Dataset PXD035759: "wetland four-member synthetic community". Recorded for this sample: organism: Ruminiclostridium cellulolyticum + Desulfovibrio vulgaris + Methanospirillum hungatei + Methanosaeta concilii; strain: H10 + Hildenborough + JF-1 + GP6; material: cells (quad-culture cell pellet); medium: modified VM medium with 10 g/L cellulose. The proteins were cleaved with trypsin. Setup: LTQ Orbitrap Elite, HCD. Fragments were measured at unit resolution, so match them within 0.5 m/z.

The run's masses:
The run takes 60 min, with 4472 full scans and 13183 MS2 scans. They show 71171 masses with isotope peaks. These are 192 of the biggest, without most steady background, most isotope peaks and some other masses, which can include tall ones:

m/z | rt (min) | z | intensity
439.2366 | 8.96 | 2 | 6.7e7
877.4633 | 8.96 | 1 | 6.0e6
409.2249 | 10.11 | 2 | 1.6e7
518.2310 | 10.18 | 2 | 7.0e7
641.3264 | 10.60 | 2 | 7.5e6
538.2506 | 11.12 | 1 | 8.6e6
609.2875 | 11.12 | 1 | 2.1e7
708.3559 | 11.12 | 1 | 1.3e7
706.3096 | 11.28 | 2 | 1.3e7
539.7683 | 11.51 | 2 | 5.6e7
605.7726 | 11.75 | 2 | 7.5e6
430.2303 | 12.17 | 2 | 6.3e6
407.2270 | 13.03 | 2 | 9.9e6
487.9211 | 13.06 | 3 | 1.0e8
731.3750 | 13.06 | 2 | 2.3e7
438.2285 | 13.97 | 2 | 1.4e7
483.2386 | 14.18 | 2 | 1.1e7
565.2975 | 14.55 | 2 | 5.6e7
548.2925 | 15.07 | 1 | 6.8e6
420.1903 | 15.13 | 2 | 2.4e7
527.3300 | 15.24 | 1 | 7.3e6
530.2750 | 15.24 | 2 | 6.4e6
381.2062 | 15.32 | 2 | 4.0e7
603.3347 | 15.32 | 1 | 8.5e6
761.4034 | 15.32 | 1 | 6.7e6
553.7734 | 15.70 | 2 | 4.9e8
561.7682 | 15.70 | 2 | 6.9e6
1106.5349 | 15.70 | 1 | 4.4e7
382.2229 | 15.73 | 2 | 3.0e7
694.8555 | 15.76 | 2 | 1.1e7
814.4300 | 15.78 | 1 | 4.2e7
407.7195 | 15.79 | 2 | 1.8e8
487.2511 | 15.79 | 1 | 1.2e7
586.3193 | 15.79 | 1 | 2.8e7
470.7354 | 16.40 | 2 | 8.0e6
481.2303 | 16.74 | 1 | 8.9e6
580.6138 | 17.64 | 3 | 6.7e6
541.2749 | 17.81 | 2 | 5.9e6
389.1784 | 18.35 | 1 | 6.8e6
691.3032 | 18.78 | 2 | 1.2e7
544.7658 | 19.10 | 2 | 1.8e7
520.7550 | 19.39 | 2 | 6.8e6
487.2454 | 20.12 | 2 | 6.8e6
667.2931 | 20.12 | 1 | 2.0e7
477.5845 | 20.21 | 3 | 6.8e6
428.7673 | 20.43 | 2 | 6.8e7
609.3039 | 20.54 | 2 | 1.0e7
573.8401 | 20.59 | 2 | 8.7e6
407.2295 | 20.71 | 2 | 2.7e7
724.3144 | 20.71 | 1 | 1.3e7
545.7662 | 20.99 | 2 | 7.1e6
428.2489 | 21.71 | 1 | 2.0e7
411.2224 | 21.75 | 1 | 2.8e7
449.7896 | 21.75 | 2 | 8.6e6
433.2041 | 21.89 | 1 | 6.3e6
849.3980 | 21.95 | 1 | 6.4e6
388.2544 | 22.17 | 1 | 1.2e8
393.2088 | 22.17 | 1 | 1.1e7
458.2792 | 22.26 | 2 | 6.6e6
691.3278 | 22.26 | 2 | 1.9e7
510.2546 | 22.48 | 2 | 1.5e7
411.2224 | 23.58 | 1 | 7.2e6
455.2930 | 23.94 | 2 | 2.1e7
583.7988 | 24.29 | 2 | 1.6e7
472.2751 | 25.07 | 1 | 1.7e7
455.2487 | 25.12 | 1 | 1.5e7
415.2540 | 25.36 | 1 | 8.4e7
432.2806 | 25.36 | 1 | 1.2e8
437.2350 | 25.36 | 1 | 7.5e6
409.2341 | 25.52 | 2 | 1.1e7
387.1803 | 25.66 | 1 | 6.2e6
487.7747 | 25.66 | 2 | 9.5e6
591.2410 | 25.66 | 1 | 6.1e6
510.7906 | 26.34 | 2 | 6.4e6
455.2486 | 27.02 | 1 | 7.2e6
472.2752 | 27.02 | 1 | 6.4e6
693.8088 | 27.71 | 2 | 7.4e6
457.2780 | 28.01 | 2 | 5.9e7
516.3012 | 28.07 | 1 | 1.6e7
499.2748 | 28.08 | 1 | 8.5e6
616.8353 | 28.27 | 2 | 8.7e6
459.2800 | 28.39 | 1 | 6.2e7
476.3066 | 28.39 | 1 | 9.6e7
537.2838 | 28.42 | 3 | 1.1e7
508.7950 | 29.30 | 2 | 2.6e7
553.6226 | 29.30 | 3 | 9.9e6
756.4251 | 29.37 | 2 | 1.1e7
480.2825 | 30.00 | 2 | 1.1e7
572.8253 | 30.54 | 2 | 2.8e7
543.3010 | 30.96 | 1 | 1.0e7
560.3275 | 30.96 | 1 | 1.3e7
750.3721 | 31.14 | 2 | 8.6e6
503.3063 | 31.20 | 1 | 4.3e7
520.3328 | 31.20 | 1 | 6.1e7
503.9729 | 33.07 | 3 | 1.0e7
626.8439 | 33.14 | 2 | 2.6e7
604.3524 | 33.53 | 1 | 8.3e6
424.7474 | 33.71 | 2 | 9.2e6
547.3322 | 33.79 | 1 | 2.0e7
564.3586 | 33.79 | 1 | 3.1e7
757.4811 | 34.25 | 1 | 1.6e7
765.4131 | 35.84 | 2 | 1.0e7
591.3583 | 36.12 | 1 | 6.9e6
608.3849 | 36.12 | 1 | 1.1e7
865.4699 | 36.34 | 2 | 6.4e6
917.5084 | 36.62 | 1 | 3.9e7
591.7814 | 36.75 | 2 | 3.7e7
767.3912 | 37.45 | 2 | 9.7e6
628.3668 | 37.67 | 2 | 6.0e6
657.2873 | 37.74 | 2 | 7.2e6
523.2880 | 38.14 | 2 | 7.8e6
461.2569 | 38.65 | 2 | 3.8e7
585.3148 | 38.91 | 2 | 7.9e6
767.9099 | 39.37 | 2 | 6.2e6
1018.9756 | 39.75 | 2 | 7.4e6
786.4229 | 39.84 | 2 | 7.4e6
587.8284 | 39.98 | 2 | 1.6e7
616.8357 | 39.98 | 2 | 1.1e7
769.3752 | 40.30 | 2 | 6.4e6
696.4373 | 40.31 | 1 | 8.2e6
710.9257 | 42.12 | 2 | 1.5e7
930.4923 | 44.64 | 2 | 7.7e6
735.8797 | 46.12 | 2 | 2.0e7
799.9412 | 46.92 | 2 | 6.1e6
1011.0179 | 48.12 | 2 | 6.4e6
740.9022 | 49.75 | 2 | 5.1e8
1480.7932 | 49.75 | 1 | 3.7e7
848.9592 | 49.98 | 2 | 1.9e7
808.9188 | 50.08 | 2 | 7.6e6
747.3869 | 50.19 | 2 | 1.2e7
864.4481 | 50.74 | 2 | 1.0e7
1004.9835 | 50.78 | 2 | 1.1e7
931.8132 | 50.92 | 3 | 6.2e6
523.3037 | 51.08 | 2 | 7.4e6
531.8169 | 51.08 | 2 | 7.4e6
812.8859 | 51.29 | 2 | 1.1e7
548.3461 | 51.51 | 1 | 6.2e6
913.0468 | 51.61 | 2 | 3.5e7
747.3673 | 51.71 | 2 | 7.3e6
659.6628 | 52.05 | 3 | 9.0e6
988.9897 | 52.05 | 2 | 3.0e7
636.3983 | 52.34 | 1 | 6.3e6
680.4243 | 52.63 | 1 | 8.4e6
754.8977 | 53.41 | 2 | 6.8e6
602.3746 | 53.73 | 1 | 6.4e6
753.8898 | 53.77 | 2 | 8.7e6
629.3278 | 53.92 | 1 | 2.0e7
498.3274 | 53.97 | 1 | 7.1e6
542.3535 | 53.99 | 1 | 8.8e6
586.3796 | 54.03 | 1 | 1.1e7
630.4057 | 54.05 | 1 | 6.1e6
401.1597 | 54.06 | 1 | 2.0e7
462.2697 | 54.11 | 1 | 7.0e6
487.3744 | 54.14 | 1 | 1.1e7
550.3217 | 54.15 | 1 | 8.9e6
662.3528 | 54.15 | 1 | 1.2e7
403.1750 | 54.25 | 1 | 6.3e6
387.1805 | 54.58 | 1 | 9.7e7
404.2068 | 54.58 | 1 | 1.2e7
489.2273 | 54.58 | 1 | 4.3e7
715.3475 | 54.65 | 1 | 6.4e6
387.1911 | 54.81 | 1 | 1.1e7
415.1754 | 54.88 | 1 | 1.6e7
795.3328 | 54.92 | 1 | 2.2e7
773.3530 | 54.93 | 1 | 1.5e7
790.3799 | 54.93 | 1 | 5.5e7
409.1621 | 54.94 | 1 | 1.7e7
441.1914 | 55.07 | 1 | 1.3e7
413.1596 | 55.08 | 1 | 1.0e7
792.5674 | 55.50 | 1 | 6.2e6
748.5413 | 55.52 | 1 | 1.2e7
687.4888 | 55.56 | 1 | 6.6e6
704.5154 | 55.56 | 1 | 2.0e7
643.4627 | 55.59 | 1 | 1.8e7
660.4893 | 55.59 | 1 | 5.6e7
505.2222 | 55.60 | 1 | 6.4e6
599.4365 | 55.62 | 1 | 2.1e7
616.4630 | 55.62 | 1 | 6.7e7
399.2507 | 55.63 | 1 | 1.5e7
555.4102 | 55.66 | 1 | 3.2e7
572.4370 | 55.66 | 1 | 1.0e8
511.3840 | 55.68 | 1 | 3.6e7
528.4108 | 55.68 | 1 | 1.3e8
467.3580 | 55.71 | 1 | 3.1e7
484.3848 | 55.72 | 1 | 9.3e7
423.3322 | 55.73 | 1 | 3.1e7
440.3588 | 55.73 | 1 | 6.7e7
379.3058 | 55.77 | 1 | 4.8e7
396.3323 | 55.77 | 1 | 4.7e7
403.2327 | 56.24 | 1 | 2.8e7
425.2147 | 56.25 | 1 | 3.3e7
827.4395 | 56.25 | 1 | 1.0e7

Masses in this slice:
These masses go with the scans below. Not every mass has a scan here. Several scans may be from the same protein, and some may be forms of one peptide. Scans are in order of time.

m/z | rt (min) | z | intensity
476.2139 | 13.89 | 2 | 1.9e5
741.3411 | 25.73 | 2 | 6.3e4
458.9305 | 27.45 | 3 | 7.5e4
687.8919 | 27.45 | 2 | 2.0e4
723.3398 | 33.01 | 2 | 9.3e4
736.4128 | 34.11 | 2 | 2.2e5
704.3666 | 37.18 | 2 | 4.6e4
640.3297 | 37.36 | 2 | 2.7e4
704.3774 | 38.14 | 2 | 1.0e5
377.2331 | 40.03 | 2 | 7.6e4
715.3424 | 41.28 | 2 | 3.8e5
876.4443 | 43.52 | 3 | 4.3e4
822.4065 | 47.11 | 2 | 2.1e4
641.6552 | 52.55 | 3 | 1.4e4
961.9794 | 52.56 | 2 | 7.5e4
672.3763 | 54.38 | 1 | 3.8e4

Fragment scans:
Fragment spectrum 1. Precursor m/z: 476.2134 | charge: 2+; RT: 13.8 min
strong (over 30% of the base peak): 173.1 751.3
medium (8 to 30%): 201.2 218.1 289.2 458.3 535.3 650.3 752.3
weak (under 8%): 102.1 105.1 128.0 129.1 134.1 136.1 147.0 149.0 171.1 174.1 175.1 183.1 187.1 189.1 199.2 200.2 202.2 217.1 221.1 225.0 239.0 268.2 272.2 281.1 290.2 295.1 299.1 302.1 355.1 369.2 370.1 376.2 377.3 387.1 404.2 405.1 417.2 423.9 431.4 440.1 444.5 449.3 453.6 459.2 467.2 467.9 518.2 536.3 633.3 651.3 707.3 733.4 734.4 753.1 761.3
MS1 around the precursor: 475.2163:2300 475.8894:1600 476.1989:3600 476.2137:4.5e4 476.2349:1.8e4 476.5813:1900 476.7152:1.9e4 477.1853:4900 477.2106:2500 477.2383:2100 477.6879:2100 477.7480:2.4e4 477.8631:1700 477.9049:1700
ID: SITDMDNR, probability 0.99
Source protein: Chorismate synthase (aroC, B8I5M1)
Interpreted peaks:
* 173.1 = a2
* 175.1 = y1
* 201.2 = b2
* 272.2 = y2-NH3
* 289.2 = y2
* 302.1 = b3
* 387.1 = y3-NH3
* 404.2 = y3
* 405.1 = y3 isotope
* 535.3 = y4
* 536.3 = y4 isotope
* 633.3 = y5-NH3
* 650.3 = y5
* 651.3 = y5 isotope
* 733.4 = y6-H2O
* 751.3 = y6
* 752.3 = y6 isotope

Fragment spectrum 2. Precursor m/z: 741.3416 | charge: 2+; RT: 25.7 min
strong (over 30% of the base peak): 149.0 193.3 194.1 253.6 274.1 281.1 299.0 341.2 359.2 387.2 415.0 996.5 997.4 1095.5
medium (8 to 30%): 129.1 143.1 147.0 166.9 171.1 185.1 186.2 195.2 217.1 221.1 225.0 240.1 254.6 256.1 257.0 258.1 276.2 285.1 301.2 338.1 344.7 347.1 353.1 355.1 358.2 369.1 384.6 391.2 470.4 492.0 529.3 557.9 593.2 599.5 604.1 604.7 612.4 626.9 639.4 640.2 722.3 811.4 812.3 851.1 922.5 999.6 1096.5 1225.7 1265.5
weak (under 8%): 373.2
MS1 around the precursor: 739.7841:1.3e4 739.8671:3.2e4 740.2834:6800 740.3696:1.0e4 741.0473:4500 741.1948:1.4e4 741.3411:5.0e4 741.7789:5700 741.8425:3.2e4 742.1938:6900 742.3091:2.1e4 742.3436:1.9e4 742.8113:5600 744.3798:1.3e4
ID: TDGIVGQGDFTDEK, probability 0.99
Source protein: SLH domain-containing protein (Ccel_0288, B8I595)
Interpreted peaks:
* 129.1 = y1-H2O
* 147.0 = y1
* 217.1 = b2
* 256.1 = b3-H2O
* 274.1 = b3
* 276.2 = y2
* 369.1 = b4-H2O
* 373.2 = y3-H2O
* 387.2 = b4
* 391.2 = y3
* 470.4 = y8(2+)
* 604.7 = y11(2+)
* 639.4 = y5
* 640.2 = y5 isotope
* 811.4 = y7
* 996.5 = y9
* 997.4 = y9 isotope
* 1095.5 = y10
* 1096.5 = y10 isotope
* 1265.5 = y12

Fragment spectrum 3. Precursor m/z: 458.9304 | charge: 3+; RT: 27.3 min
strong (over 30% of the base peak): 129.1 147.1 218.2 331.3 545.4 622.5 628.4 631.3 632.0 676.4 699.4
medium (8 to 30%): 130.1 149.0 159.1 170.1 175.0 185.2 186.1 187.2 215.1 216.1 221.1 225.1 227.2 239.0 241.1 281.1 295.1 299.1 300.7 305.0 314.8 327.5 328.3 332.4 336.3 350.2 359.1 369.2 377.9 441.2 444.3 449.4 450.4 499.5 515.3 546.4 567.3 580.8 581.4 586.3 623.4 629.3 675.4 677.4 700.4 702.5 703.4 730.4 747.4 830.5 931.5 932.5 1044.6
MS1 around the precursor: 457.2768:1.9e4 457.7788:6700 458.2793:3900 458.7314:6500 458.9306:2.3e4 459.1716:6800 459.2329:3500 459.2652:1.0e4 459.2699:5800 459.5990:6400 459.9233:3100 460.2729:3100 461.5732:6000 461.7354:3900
ID: ITRQEAMTIIAK, probability 0.99
Source protein: Beta-xylanase (Ccel_2320, B8I5C0)
Interpreted peaks:
* 129.1 = y1-H2O
* 147.1 = y1
* 187.2 = a2
* 215.1 = b2
* 218.2 = y2
* 314.8 = b5(2+)
* 331.3 = y3
* 350.2 = b6(2+)
* 444.3 = y4
* 499.5 = b4
* 545.4 = y5
* 546.4 = y5 isotope
* 580.8 = y10(2+)
* 622.5 = y11-H2O(2+)
* 628.4 = b5
* 629.3 = b5 isotope
* 631.3 = y11(2+)
* 676.4 = y6
* 677.4 = y6 isotope
* 699.4 = b6
* 700.4 = b6 isotope
* 730.4 = y7-NH3
* 747.4 = y7
* 830.5 = b7
* 931.5 = b8
* 932.5 = b8 isotope
* 1044.6 = b9

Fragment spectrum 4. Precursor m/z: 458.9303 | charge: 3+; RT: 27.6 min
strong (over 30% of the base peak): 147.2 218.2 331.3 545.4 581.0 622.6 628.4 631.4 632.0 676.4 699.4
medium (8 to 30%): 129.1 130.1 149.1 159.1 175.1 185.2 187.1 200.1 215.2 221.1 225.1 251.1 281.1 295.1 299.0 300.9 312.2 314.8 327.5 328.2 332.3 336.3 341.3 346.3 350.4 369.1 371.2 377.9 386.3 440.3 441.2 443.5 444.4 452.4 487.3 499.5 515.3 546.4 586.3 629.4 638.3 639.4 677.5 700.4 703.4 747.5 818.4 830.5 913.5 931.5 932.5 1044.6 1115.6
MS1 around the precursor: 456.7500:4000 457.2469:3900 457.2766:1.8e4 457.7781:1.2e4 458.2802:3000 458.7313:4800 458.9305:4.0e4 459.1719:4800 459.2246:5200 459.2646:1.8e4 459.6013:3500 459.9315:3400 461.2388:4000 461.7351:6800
The same precursor as scan 3 and at about the same time. The peaks in common include scan 3's y2, y3, y4, y5, y6, y7, y10(2+) and y11(2+).
ID: ITRQEAMTIIAK, probability 0.99
Source protein: Beta-xylanase (Ccel_2320, B8I5C0)
Interpreted peaks:
* 129.1 = y1-H2O
* 147.2 = y1
* 187.1 = a2
* 200.1 = y2-H2O
* 215.2 = b2
* 218.2 = y2
* 314.8 = b5(2+)
* 331.3 = y3
* 341.3 = b6-H2O(2+)
* 350.4 = b6(2+)
* 371.2 = b3
* 444.4 = y4
* 545.4 = y5
* 546.4 = y5 isotope
* 581.0 = y10(2+)
* 622.6 = y11-H2O(2+)
* 628.4 = b5
* 629.4 = b5 isotope
* 631.4 = y11(2+)
* 676.4 = y6
* 677.5 = y6 isotope
* 699.4 = b6
* 700.4 = b6 isotope
* 747.5 = y7
* 830.5 = b7
* 913.5 = b8-H2O
* 931.5 = b8
* 932.5 = b8 isotope
* 1044.6 = b9

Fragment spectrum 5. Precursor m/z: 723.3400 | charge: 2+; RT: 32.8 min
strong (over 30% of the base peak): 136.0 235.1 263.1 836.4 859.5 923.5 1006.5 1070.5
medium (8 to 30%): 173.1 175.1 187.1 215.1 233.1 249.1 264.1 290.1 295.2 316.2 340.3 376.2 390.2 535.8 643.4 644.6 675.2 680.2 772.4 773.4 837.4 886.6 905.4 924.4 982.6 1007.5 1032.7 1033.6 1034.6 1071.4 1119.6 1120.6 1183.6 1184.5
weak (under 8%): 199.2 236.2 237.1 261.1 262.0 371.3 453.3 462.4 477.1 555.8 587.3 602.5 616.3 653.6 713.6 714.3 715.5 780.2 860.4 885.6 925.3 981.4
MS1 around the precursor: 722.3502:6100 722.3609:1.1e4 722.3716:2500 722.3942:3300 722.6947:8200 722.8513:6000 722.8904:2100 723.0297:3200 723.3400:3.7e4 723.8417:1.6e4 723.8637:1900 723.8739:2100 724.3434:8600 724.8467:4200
ID: VYIFSGVM(ox)QDDR, probability 0.99
Source protein: Chorismate synthase (aroC, B8I5M1)
Interpreted peaks:
* 136.0 = Y immonium
* 175.1 = y1
* 235.1 = a2
* 263.1 = b2
* 290.1 = y2
* 376.2 = b3
* 390.2 = y6(2+)
* 453.3 = y8-H2O(2+)
* 462.4 = y8(2+)
* 535.8 = y9(2+)
* 680.2 = y5
* 714.3 = prec-H2O(2+)
* 836.4 = y7
* 837.4 = y7 isotope
* 905.4 = y8-H2O
* 923.5 = y8
* 924.4 = y8 isotope
* 1070.5 = y9
* 1071.4 = y9 isotope
* 1183.6 = y10
* 1184.5 = y10 isotope

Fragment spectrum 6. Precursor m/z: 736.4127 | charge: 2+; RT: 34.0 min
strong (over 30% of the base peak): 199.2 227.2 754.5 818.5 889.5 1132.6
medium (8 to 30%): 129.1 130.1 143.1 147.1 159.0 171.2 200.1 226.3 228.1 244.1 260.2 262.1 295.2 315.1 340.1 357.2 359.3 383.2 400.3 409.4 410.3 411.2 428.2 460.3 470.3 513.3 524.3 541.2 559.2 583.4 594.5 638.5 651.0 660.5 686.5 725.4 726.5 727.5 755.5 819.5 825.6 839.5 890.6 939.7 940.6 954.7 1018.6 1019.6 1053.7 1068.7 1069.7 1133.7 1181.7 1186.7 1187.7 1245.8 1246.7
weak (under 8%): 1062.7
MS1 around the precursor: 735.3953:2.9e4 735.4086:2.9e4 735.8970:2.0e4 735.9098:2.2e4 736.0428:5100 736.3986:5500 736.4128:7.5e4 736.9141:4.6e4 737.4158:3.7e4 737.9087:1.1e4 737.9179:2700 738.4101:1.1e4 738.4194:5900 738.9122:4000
ID: LLINEAPNM(ox)TVLK, probability 0.99
Source protein: SLH domain-containing protein (Ccel_0288, B8I595)
Interpreted peaks:
* 129.1 = y1-H2O
* 147.1 = y1
* 199.2 = a2
* 227.2 = b2
* 260.2 = y2
* 359.3 = y3
* 460.3 = y4
* 583.4 = b5
* 727.5 = prec-H2O(2+)
* 818.5 = y7
* 819.5 = y7 isotope
* 889.5 = y8
* 890.6 = y8 isotope
* 1018.6 = y9
* 1019.6 = y9 isotope
* 1132.6 = y10
* 1133.7 = y10 isotope

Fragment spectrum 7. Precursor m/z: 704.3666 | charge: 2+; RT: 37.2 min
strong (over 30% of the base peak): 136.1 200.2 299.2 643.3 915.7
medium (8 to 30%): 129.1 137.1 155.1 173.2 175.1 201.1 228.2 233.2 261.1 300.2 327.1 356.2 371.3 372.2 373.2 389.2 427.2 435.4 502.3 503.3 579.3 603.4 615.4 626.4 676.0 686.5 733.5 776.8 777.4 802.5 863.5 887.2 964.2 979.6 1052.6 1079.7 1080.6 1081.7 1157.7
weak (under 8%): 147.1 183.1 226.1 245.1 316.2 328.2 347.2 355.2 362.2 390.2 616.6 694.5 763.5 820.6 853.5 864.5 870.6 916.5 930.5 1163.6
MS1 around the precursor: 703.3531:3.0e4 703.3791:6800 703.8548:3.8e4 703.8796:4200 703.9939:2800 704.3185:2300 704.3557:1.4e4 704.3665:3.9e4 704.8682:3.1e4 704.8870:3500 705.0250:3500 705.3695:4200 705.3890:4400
ID: NLQAKPAFFGTVD, probability 0.99
Source protein: Beta-xylanase (Ccel_2320, B8I5C0)
Interpreted peaks:
* 200.2 = a2
* 228.2 = b2
* 233.2 = y2
* 316.2 = y3-H2O
* 356.2 = b3
* 362.2 = b7(2+)
* 427.2 = b4
* 870.6 = b8
* 1052.6 = y10
* 1157.7 = b11-H2O
* 1163.6 = y11-NH3

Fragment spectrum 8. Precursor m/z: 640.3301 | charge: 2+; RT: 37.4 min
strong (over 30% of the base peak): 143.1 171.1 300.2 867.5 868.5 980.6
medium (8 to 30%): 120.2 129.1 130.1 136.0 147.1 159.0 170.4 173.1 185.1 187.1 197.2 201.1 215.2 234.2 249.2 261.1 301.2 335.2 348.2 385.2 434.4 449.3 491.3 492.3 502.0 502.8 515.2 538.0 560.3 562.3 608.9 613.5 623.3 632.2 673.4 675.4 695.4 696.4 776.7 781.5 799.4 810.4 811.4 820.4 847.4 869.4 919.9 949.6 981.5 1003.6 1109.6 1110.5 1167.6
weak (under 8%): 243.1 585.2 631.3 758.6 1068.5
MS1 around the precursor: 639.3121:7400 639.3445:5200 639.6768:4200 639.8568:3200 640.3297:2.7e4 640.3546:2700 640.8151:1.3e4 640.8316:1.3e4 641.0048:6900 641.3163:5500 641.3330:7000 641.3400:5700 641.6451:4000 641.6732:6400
ID: GIEIGDGFGVTSK, probability 0.99
Source protein: Chorismate synthase (aroC, B8I5M1)
Interpreted peaks:
* 120.2 = F immonium
* 129.1 = y1-H2O
* 143.1 = a2
* 147.1 = y1
* 171.1 = b2
* 234.2 = y2
* 300.2 = b3
* 335.2 = y3
* 348.2 = y7(2+)
* 385.2 = a4
* 434.4 = y4 or y9(2+)
* 491.3 = y5
* 585.2 = b6
* 631.3 = prec-H2O(2+)
* 695.4 = y7
* 696.4 = y7 isotope
* 810.4 = y8
* 811.4 = y8 isotope
* 867.5 = y9
* 868.5 = y9 isotope
* 980.6 = y10
* 981.5 = y10 isotope
* 1109.6 = y11

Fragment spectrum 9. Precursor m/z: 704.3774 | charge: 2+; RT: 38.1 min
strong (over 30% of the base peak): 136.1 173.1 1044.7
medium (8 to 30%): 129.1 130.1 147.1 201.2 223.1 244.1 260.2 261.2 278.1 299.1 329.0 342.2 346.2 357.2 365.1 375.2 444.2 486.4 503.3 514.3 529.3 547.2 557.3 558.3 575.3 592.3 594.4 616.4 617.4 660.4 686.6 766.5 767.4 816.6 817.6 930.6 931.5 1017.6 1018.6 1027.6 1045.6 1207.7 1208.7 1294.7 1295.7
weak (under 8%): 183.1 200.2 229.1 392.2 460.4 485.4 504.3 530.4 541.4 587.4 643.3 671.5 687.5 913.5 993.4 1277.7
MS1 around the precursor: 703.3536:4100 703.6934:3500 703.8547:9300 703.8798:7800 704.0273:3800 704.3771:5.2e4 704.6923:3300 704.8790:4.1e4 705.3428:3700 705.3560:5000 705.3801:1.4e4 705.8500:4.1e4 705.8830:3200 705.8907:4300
ID: ISYNNLSLQDIK, probability 0.99
Source protein: Pvc16 N-terminal domain-containing protein (Ccel_1500, B8I226)
Interpreted peaks:
* 129.1 = y1-H2O
* 136.1 = Y immonium
* 147.1 = y1
* 173.1 = a2
* 183.1 = b2-H2O
* 201.2 = b2
* 260.2 = y2
* 346.2 = b3-H2O
* 357.2 = y3-H2O
* 375.2 = y3
* 460.4 = b4-H2O
* 485.4 = y4-H2O
* 486.4 = y4-NH3
* 503.3 = y4
* 504.3 = y4 isotope
* 575.3 = b5-NH3
* 592.3 = b5
* 616.4 = y5
* 617.4 = y5 isotope
* 816.6 = y7
* 817.6 = y7 isotope
* 913.5 = y8-NH3
* 930.6 = y8
* 931.5 = y8 isotope
* 1027.6 = y9-NH3
* 1044.7 = y9
* 1045.6 = y9 isotope
* 1207.7 = y10
* 1208.7 = y10 isotope
* 1277.7 = y11-NH3
* 1294.7 = y11
* 1295.7 = y11 isotope

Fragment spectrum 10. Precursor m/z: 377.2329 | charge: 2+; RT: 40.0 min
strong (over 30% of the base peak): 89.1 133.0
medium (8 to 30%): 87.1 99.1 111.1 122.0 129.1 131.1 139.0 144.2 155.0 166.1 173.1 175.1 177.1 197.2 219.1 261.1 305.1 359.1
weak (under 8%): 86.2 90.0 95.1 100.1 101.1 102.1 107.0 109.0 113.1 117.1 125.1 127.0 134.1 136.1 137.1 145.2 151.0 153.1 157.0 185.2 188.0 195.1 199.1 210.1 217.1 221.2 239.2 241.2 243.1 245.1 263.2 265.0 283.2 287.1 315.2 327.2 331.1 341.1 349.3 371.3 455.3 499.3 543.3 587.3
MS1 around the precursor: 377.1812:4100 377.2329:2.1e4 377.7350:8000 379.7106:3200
ID: none found

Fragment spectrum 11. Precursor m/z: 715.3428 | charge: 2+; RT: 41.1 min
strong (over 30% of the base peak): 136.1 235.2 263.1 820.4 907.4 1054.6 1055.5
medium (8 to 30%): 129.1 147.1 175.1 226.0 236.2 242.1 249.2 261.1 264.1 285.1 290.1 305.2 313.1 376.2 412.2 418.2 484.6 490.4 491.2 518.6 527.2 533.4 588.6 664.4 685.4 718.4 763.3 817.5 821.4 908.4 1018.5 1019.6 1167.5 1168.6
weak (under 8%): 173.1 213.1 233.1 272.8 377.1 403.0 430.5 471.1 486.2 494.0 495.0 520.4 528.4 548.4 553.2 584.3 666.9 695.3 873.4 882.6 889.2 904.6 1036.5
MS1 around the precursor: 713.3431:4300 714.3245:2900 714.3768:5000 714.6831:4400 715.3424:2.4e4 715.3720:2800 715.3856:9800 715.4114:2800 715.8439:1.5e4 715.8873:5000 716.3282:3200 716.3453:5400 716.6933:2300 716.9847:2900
Relative to scan 5, this peptide measures about 15.99 Da lighter. Recurring here: scan 5's b2, b3, y1 and y2. Moved by the same mass: that scan's y5 to 664.4, y7 to 820.4, y8 to 907.4, y9 to 1054.6, y10 to 1167.5.
ID: VYIFSGVMQDDR, probability 0.99
Source protein: Chorismate synthase (aroC, B8I5M1)
Interpreted peaks:
* 136.1 = Y immonium
* 175.1 = y1
* 235.2 = a2
* 263.1 = b2
* 290.1 = y2
* 376.2 = b3
* 377.1 = b3 isotope
* 533.4 = y4
* 584.3 = y10(2+)
* 664.4 = y5
* 763.3 = y6
* 820.4 = y7
* 821.4 = y7 isotope
* 907.4 = y8
* 908.4 = y8 isotope
* 1036.5 = y9-H2O
* 1054.6 = y9
* 1055.5 = y9 isotope
* 1167.5 = y10
* 1168.6 = y10 isotope

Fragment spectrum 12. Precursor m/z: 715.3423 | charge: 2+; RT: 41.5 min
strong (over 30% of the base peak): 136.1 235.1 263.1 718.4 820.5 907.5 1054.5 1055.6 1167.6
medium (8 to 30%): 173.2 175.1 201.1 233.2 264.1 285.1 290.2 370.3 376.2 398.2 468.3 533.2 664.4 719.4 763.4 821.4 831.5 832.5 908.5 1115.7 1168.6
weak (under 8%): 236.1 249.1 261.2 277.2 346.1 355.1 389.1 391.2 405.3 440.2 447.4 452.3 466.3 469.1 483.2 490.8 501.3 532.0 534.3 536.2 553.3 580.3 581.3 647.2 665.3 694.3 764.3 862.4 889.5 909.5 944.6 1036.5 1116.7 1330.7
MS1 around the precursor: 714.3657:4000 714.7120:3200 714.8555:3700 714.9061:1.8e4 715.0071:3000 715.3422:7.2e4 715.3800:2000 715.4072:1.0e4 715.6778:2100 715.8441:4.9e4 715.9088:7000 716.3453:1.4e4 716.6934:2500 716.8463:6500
The same precursor as scan 11 and at about the same time. Shared peaks include scan 11's y2, y4, y5, y6, y7, y8, y9 and y10.
ID: VYIFSGVMQDDR, probability 0.99
Source protein: Chorismate synthase (aroC, B8I5M1)
Interpreted peaks:
* 136.1 = Y immonium
* 175.1 = y1
* 235.1 = a2
* 263.1 = b2
* 290.2 = y2
* 376.2 = b3
* 405.3 = y3
* 533.2 = y4
* 534.3 = y4 isotope
* 647.2 = y5-NH3
* 664.4 = y5
* 665.3 = y5 isotope
* 763.4 = y6
* 764.3 = y6 isotope
* 820.5 = y7
* 821.4 = y7 isotope
* 889.5 = y8-H2O
* 907.5 = y8
* 908.5 = y8 isotope
* 1036.5 = y9-H2O
* 1054.5 = y9
* 1055.6 = y9 isotope
* 1167.6 = y10
* 1168.6 = y10 isotope
* 1330.7 = y11

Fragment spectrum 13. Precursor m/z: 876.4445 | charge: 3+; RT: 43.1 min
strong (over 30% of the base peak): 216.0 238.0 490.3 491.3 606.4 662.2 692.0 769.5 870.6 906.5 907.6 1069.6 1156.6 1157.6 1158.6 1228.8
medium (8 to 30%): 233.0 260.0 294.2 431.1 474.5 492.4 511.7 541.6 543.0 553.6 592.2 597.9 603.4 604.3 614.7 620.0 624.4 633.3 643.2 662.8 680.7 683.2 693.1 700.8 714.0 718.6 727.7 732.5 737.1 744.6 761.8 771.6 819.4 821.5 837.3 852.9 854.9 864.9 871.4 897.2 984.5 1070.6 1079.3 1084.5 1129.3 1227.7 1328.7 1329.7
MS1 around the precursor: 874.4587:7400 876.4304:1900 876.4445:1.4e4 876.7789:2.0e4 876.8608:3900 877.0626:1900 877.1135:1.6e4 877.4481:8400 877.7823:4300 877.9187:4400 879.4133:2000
ID: KPVSNTNELTGSATASYSSELPVFK, probability 0.99
Source protein: SLH domain-containing protein (Ccel_0288, B8I595)
Interpreted peaks:
* 294.2 = y2
* 490.3 = y4
* 491.3 = y4 isotope
* 543.0 = b10(2+)
* 603.4 = y5
* 614.7 = b12(2+) or y11(2+)
* 700.8 = b14(2+) or y13(2+)
* 732.5 = y6
* 819.4 = y7
* 906.5 = y8
* 907.6 = y8 isotope
* 1069.6 = y9
* 1070.6 = y9 isotope
* 1084.5 = b10
* 1156.6 = y10
* 1157.6 = y10 isotope
* 1227.7 = y11
* 1228.8 = b12
* 1328.7 = y12
* 1329.7 = y12 isotope

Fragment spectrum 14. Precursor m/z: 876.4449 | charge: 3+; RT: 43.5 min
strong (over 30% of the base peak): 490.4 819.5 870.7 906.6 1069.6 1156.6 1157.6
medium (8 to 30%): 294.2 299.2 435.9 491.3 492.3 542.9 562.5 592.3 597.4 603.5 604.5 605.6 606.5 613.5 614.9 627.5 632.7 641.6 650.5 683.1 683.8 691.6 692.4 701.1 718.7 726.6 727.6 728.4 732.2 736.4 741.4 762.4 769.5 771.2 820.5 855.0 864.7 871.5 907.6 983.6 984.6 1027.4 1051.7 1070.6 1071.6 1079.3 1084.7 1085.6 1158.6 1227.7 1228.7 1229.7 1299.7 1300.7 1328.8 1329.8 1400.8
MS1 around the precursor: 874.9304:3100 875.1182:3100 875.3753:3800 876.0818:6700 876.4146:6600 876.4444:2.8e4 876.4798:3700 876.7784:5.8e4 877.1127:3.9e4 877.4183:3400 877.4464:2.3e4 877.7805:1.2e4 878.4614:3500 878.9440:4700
The same precursor as scan 13 and at about the same time. The peaks in common include that scan's y2, y4, y5, y7, y8, y10, y11 and y12.
ID: KPVSNTNELTGSATASYSSELPVFK, probability 0.99
Source protein: SLH domain-containing protein (Ccel_0288, B8I595)
Interpreted peaks:
* 294.2 = y2
* 435.9 = b8(2+)
* 490.4 = y4
* 491.3 = y4 isotope
* 542.9 = b10(2+)
* 603.5 = y5
* 604.5 = y5 isotope
* 614.9 = b12(2+)
* 627.5 = b6
* 641.6 = b13-H2O(2+)
* 650.5 = b13(2+)
* 701.1 = b14(2+)
* 727.6 = b15-H2O(2+)
* 736.4 = b15(2+)
* 741.4 = b7
* 819.5 = y7
* 820.5 = y7 isotope
* 906.6 = y8
* 907.6 = y8 isotope
* 983.6 = b9
* 984.6 = b9 isotope
* 1051.7 = y20(2+) or y9-H2O
* 1069.6 = y9 or b21(2+)
* 1084.7 = b10
* 1085.6 = b10 isotope
* 1156.6 = y10
* 1157.6 = y10 isotope
* 1227.7 = y11
* 1299.7 = b13
* 1300.7 = b13 isotope
* 1328.8 = y12
* 1329.8 = y12 isotope
* 1400.8 = b14

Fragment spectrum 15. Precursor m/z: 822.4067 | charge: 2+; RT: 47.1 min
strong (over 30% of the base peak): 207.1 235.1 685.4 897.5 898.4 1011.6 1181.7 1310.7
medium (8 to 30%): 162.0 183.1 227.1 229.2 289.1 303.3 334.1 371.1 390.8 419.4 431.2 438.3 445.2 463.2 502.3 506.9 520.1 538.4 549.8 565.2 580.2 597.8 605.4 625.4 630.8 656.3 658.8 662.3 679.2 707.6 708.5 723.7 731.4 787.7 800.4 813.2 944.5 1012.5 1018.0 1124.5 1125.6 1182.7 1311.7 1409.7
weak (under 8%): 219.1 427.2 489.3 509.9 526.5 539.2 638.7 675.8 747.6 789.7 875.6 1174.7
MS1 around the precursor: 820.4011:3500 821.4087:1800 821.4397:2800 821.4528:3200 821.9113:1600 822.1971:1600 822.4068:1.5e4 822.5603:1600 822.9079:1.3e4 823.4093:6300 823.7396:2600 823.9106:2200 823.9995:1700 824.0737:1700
ID: SFVEGLNPDFTYVR, probability 0.99
Source protein: Uncharacterized protein (Ccel_2496, B8I659)
Interpreted peaks:
* 207.1 = a2
* 235.1 = b2
* 334.1 = b3
* 445.2 = b4-H2O
* 463.2 = b4
* 502.3 = b5-H2O
* 538.4 = y4
* 605.4 = a6
* 685.4 = y5
* 800.4 = y6
* 897.5 = y7
* 898.4 = y7 isotope
* 1011.6 = y8
* 1012.5 = y8 isotope
* 1124.5 = y9
* 1125.6 = y9 isotope
* 1181.7 = y10
* 1182.7 = y10 isotope
* 1310.7 = y11
* 1311.7 = y11 isotope
* 1409.7 = y12

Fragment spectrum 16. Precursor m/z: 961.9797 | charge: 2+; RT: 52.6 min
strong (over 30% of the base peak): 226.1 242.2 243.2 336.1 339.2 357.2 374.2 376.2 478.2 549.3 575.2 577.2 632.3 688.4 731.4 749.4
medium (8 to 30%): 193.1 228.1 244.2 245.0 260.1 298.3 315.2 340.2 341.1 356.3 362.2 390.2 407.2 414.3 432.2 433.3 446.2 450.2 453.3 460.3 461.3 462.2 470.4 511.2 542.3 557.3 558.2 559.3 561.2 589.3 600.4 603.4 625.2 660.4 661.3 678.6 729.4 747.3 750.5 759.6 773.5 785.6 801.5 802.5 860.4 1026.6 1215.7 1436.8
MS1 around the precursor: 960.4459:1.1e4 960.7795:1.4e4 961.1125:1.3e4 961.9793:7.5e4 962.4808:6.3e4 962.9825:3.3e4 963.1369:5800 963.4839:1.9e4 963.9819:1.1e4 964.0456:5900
ID: GYDAAVTAIEM(ox)ANLLNQL, probability 0.99
Source protein: 6,7-dimethyl-8-ribityllumazine synthase (ribH, B8I3K7)
Interpreted peaks:
* 193.1 = a2
* 242.2 = y2-H2O
* 260.1 = y2
* 336.1 = b3
* 356.3 = y3-H2O
* 374.2 = y3
* 407.2 = b4
* 450.2 = a5
* 460.3 = b5-H2O
* 470.4 = y4-NH3
* 478.2 = b5
* 549.3 = a6
* 559.3 = b6-H2O
* 577.2 = b6
* 600.4 = y5
* 660.4 = b7-H2O
* 678.6 = b7
* 731.4 = b8-H2O
* 749.4 = b8
* 785.6 = y7
* 1436.8 = b14

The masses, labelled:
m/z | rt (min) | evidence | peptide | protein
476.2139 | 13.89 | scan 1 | SITDMDNR | aroC
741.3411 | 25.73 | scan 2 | TDGIVGQGDFTDEK | SLH domain-containing protein (B8I595)
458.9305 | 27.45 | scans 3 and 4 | ITRQEAMTIIAK | Beta-xylanase (B8I5C0)
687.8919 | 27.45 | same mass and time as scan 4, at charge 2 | ITRQEAMTIIAK | Beta-xylanase (B8I5C0)
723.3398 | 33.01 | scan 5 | VYIFSGVM(ox)QDDR | aroC
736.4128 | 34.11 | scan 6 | LLINEAPNM(ox)TVLK | SLH domain-containing protein (B8I595)
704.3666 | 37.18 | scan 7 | NLQAKPAFFGTVD | Beta-xylanase (B8I5C0)
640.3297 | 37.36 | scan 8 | GIEIGDGFGVTSK | aroC
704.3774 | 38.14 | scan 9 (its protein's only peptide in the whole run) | ISYNNLSLQDIK | Pvc16 N-terminal domain-containing protein (B8I226) (rests on one peptide)
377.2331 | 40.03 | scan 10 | unknown | -
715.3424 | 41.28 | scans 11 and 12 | VYIFSGVMQDDR | aroC
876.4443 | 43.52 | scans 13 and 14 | KPVSNTNELTGSATASYSSELPVFK | SLH domain-containing protein (B8I595)
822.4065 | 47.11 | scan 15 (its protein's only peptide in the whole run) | SFVEGLNPDFTYVR | Uncharacterized protein (B8I659) (rests on one peptide)
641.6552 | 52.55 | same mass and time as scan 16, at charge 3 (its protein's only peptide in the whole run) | GYDAAVTAIEM(ox)ANLLNQL | ribH (rests on one peptide)
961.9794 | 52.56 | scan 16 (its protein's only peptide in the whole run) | GYDAAVTAIEM(ox)ANLLNQL | ribH (rests on one peptide)
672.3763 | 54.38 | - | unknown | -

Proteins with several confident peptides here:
- Scans 1, 5, 8, 11 and 12: 3 peptides of Chorismate synthase (aroC, B8I5M1). These scans cover residues 79-90, 264-276 and 381-388 of its 392 residues.
- Scans 2, 6, 13 and 14: 3 peptides of SLH domain-containing protein (Ccel_0288, B8I595). These scans cover residues 313-337, 520-532 and 768-781 of its 906 residues.
- Scans 3, 4 and 7: 2 peptides of Beta-xylanase (Ccel_2320, B8I5C0). These scans cover residues 679-691 and 964-975 of its 1050 residues.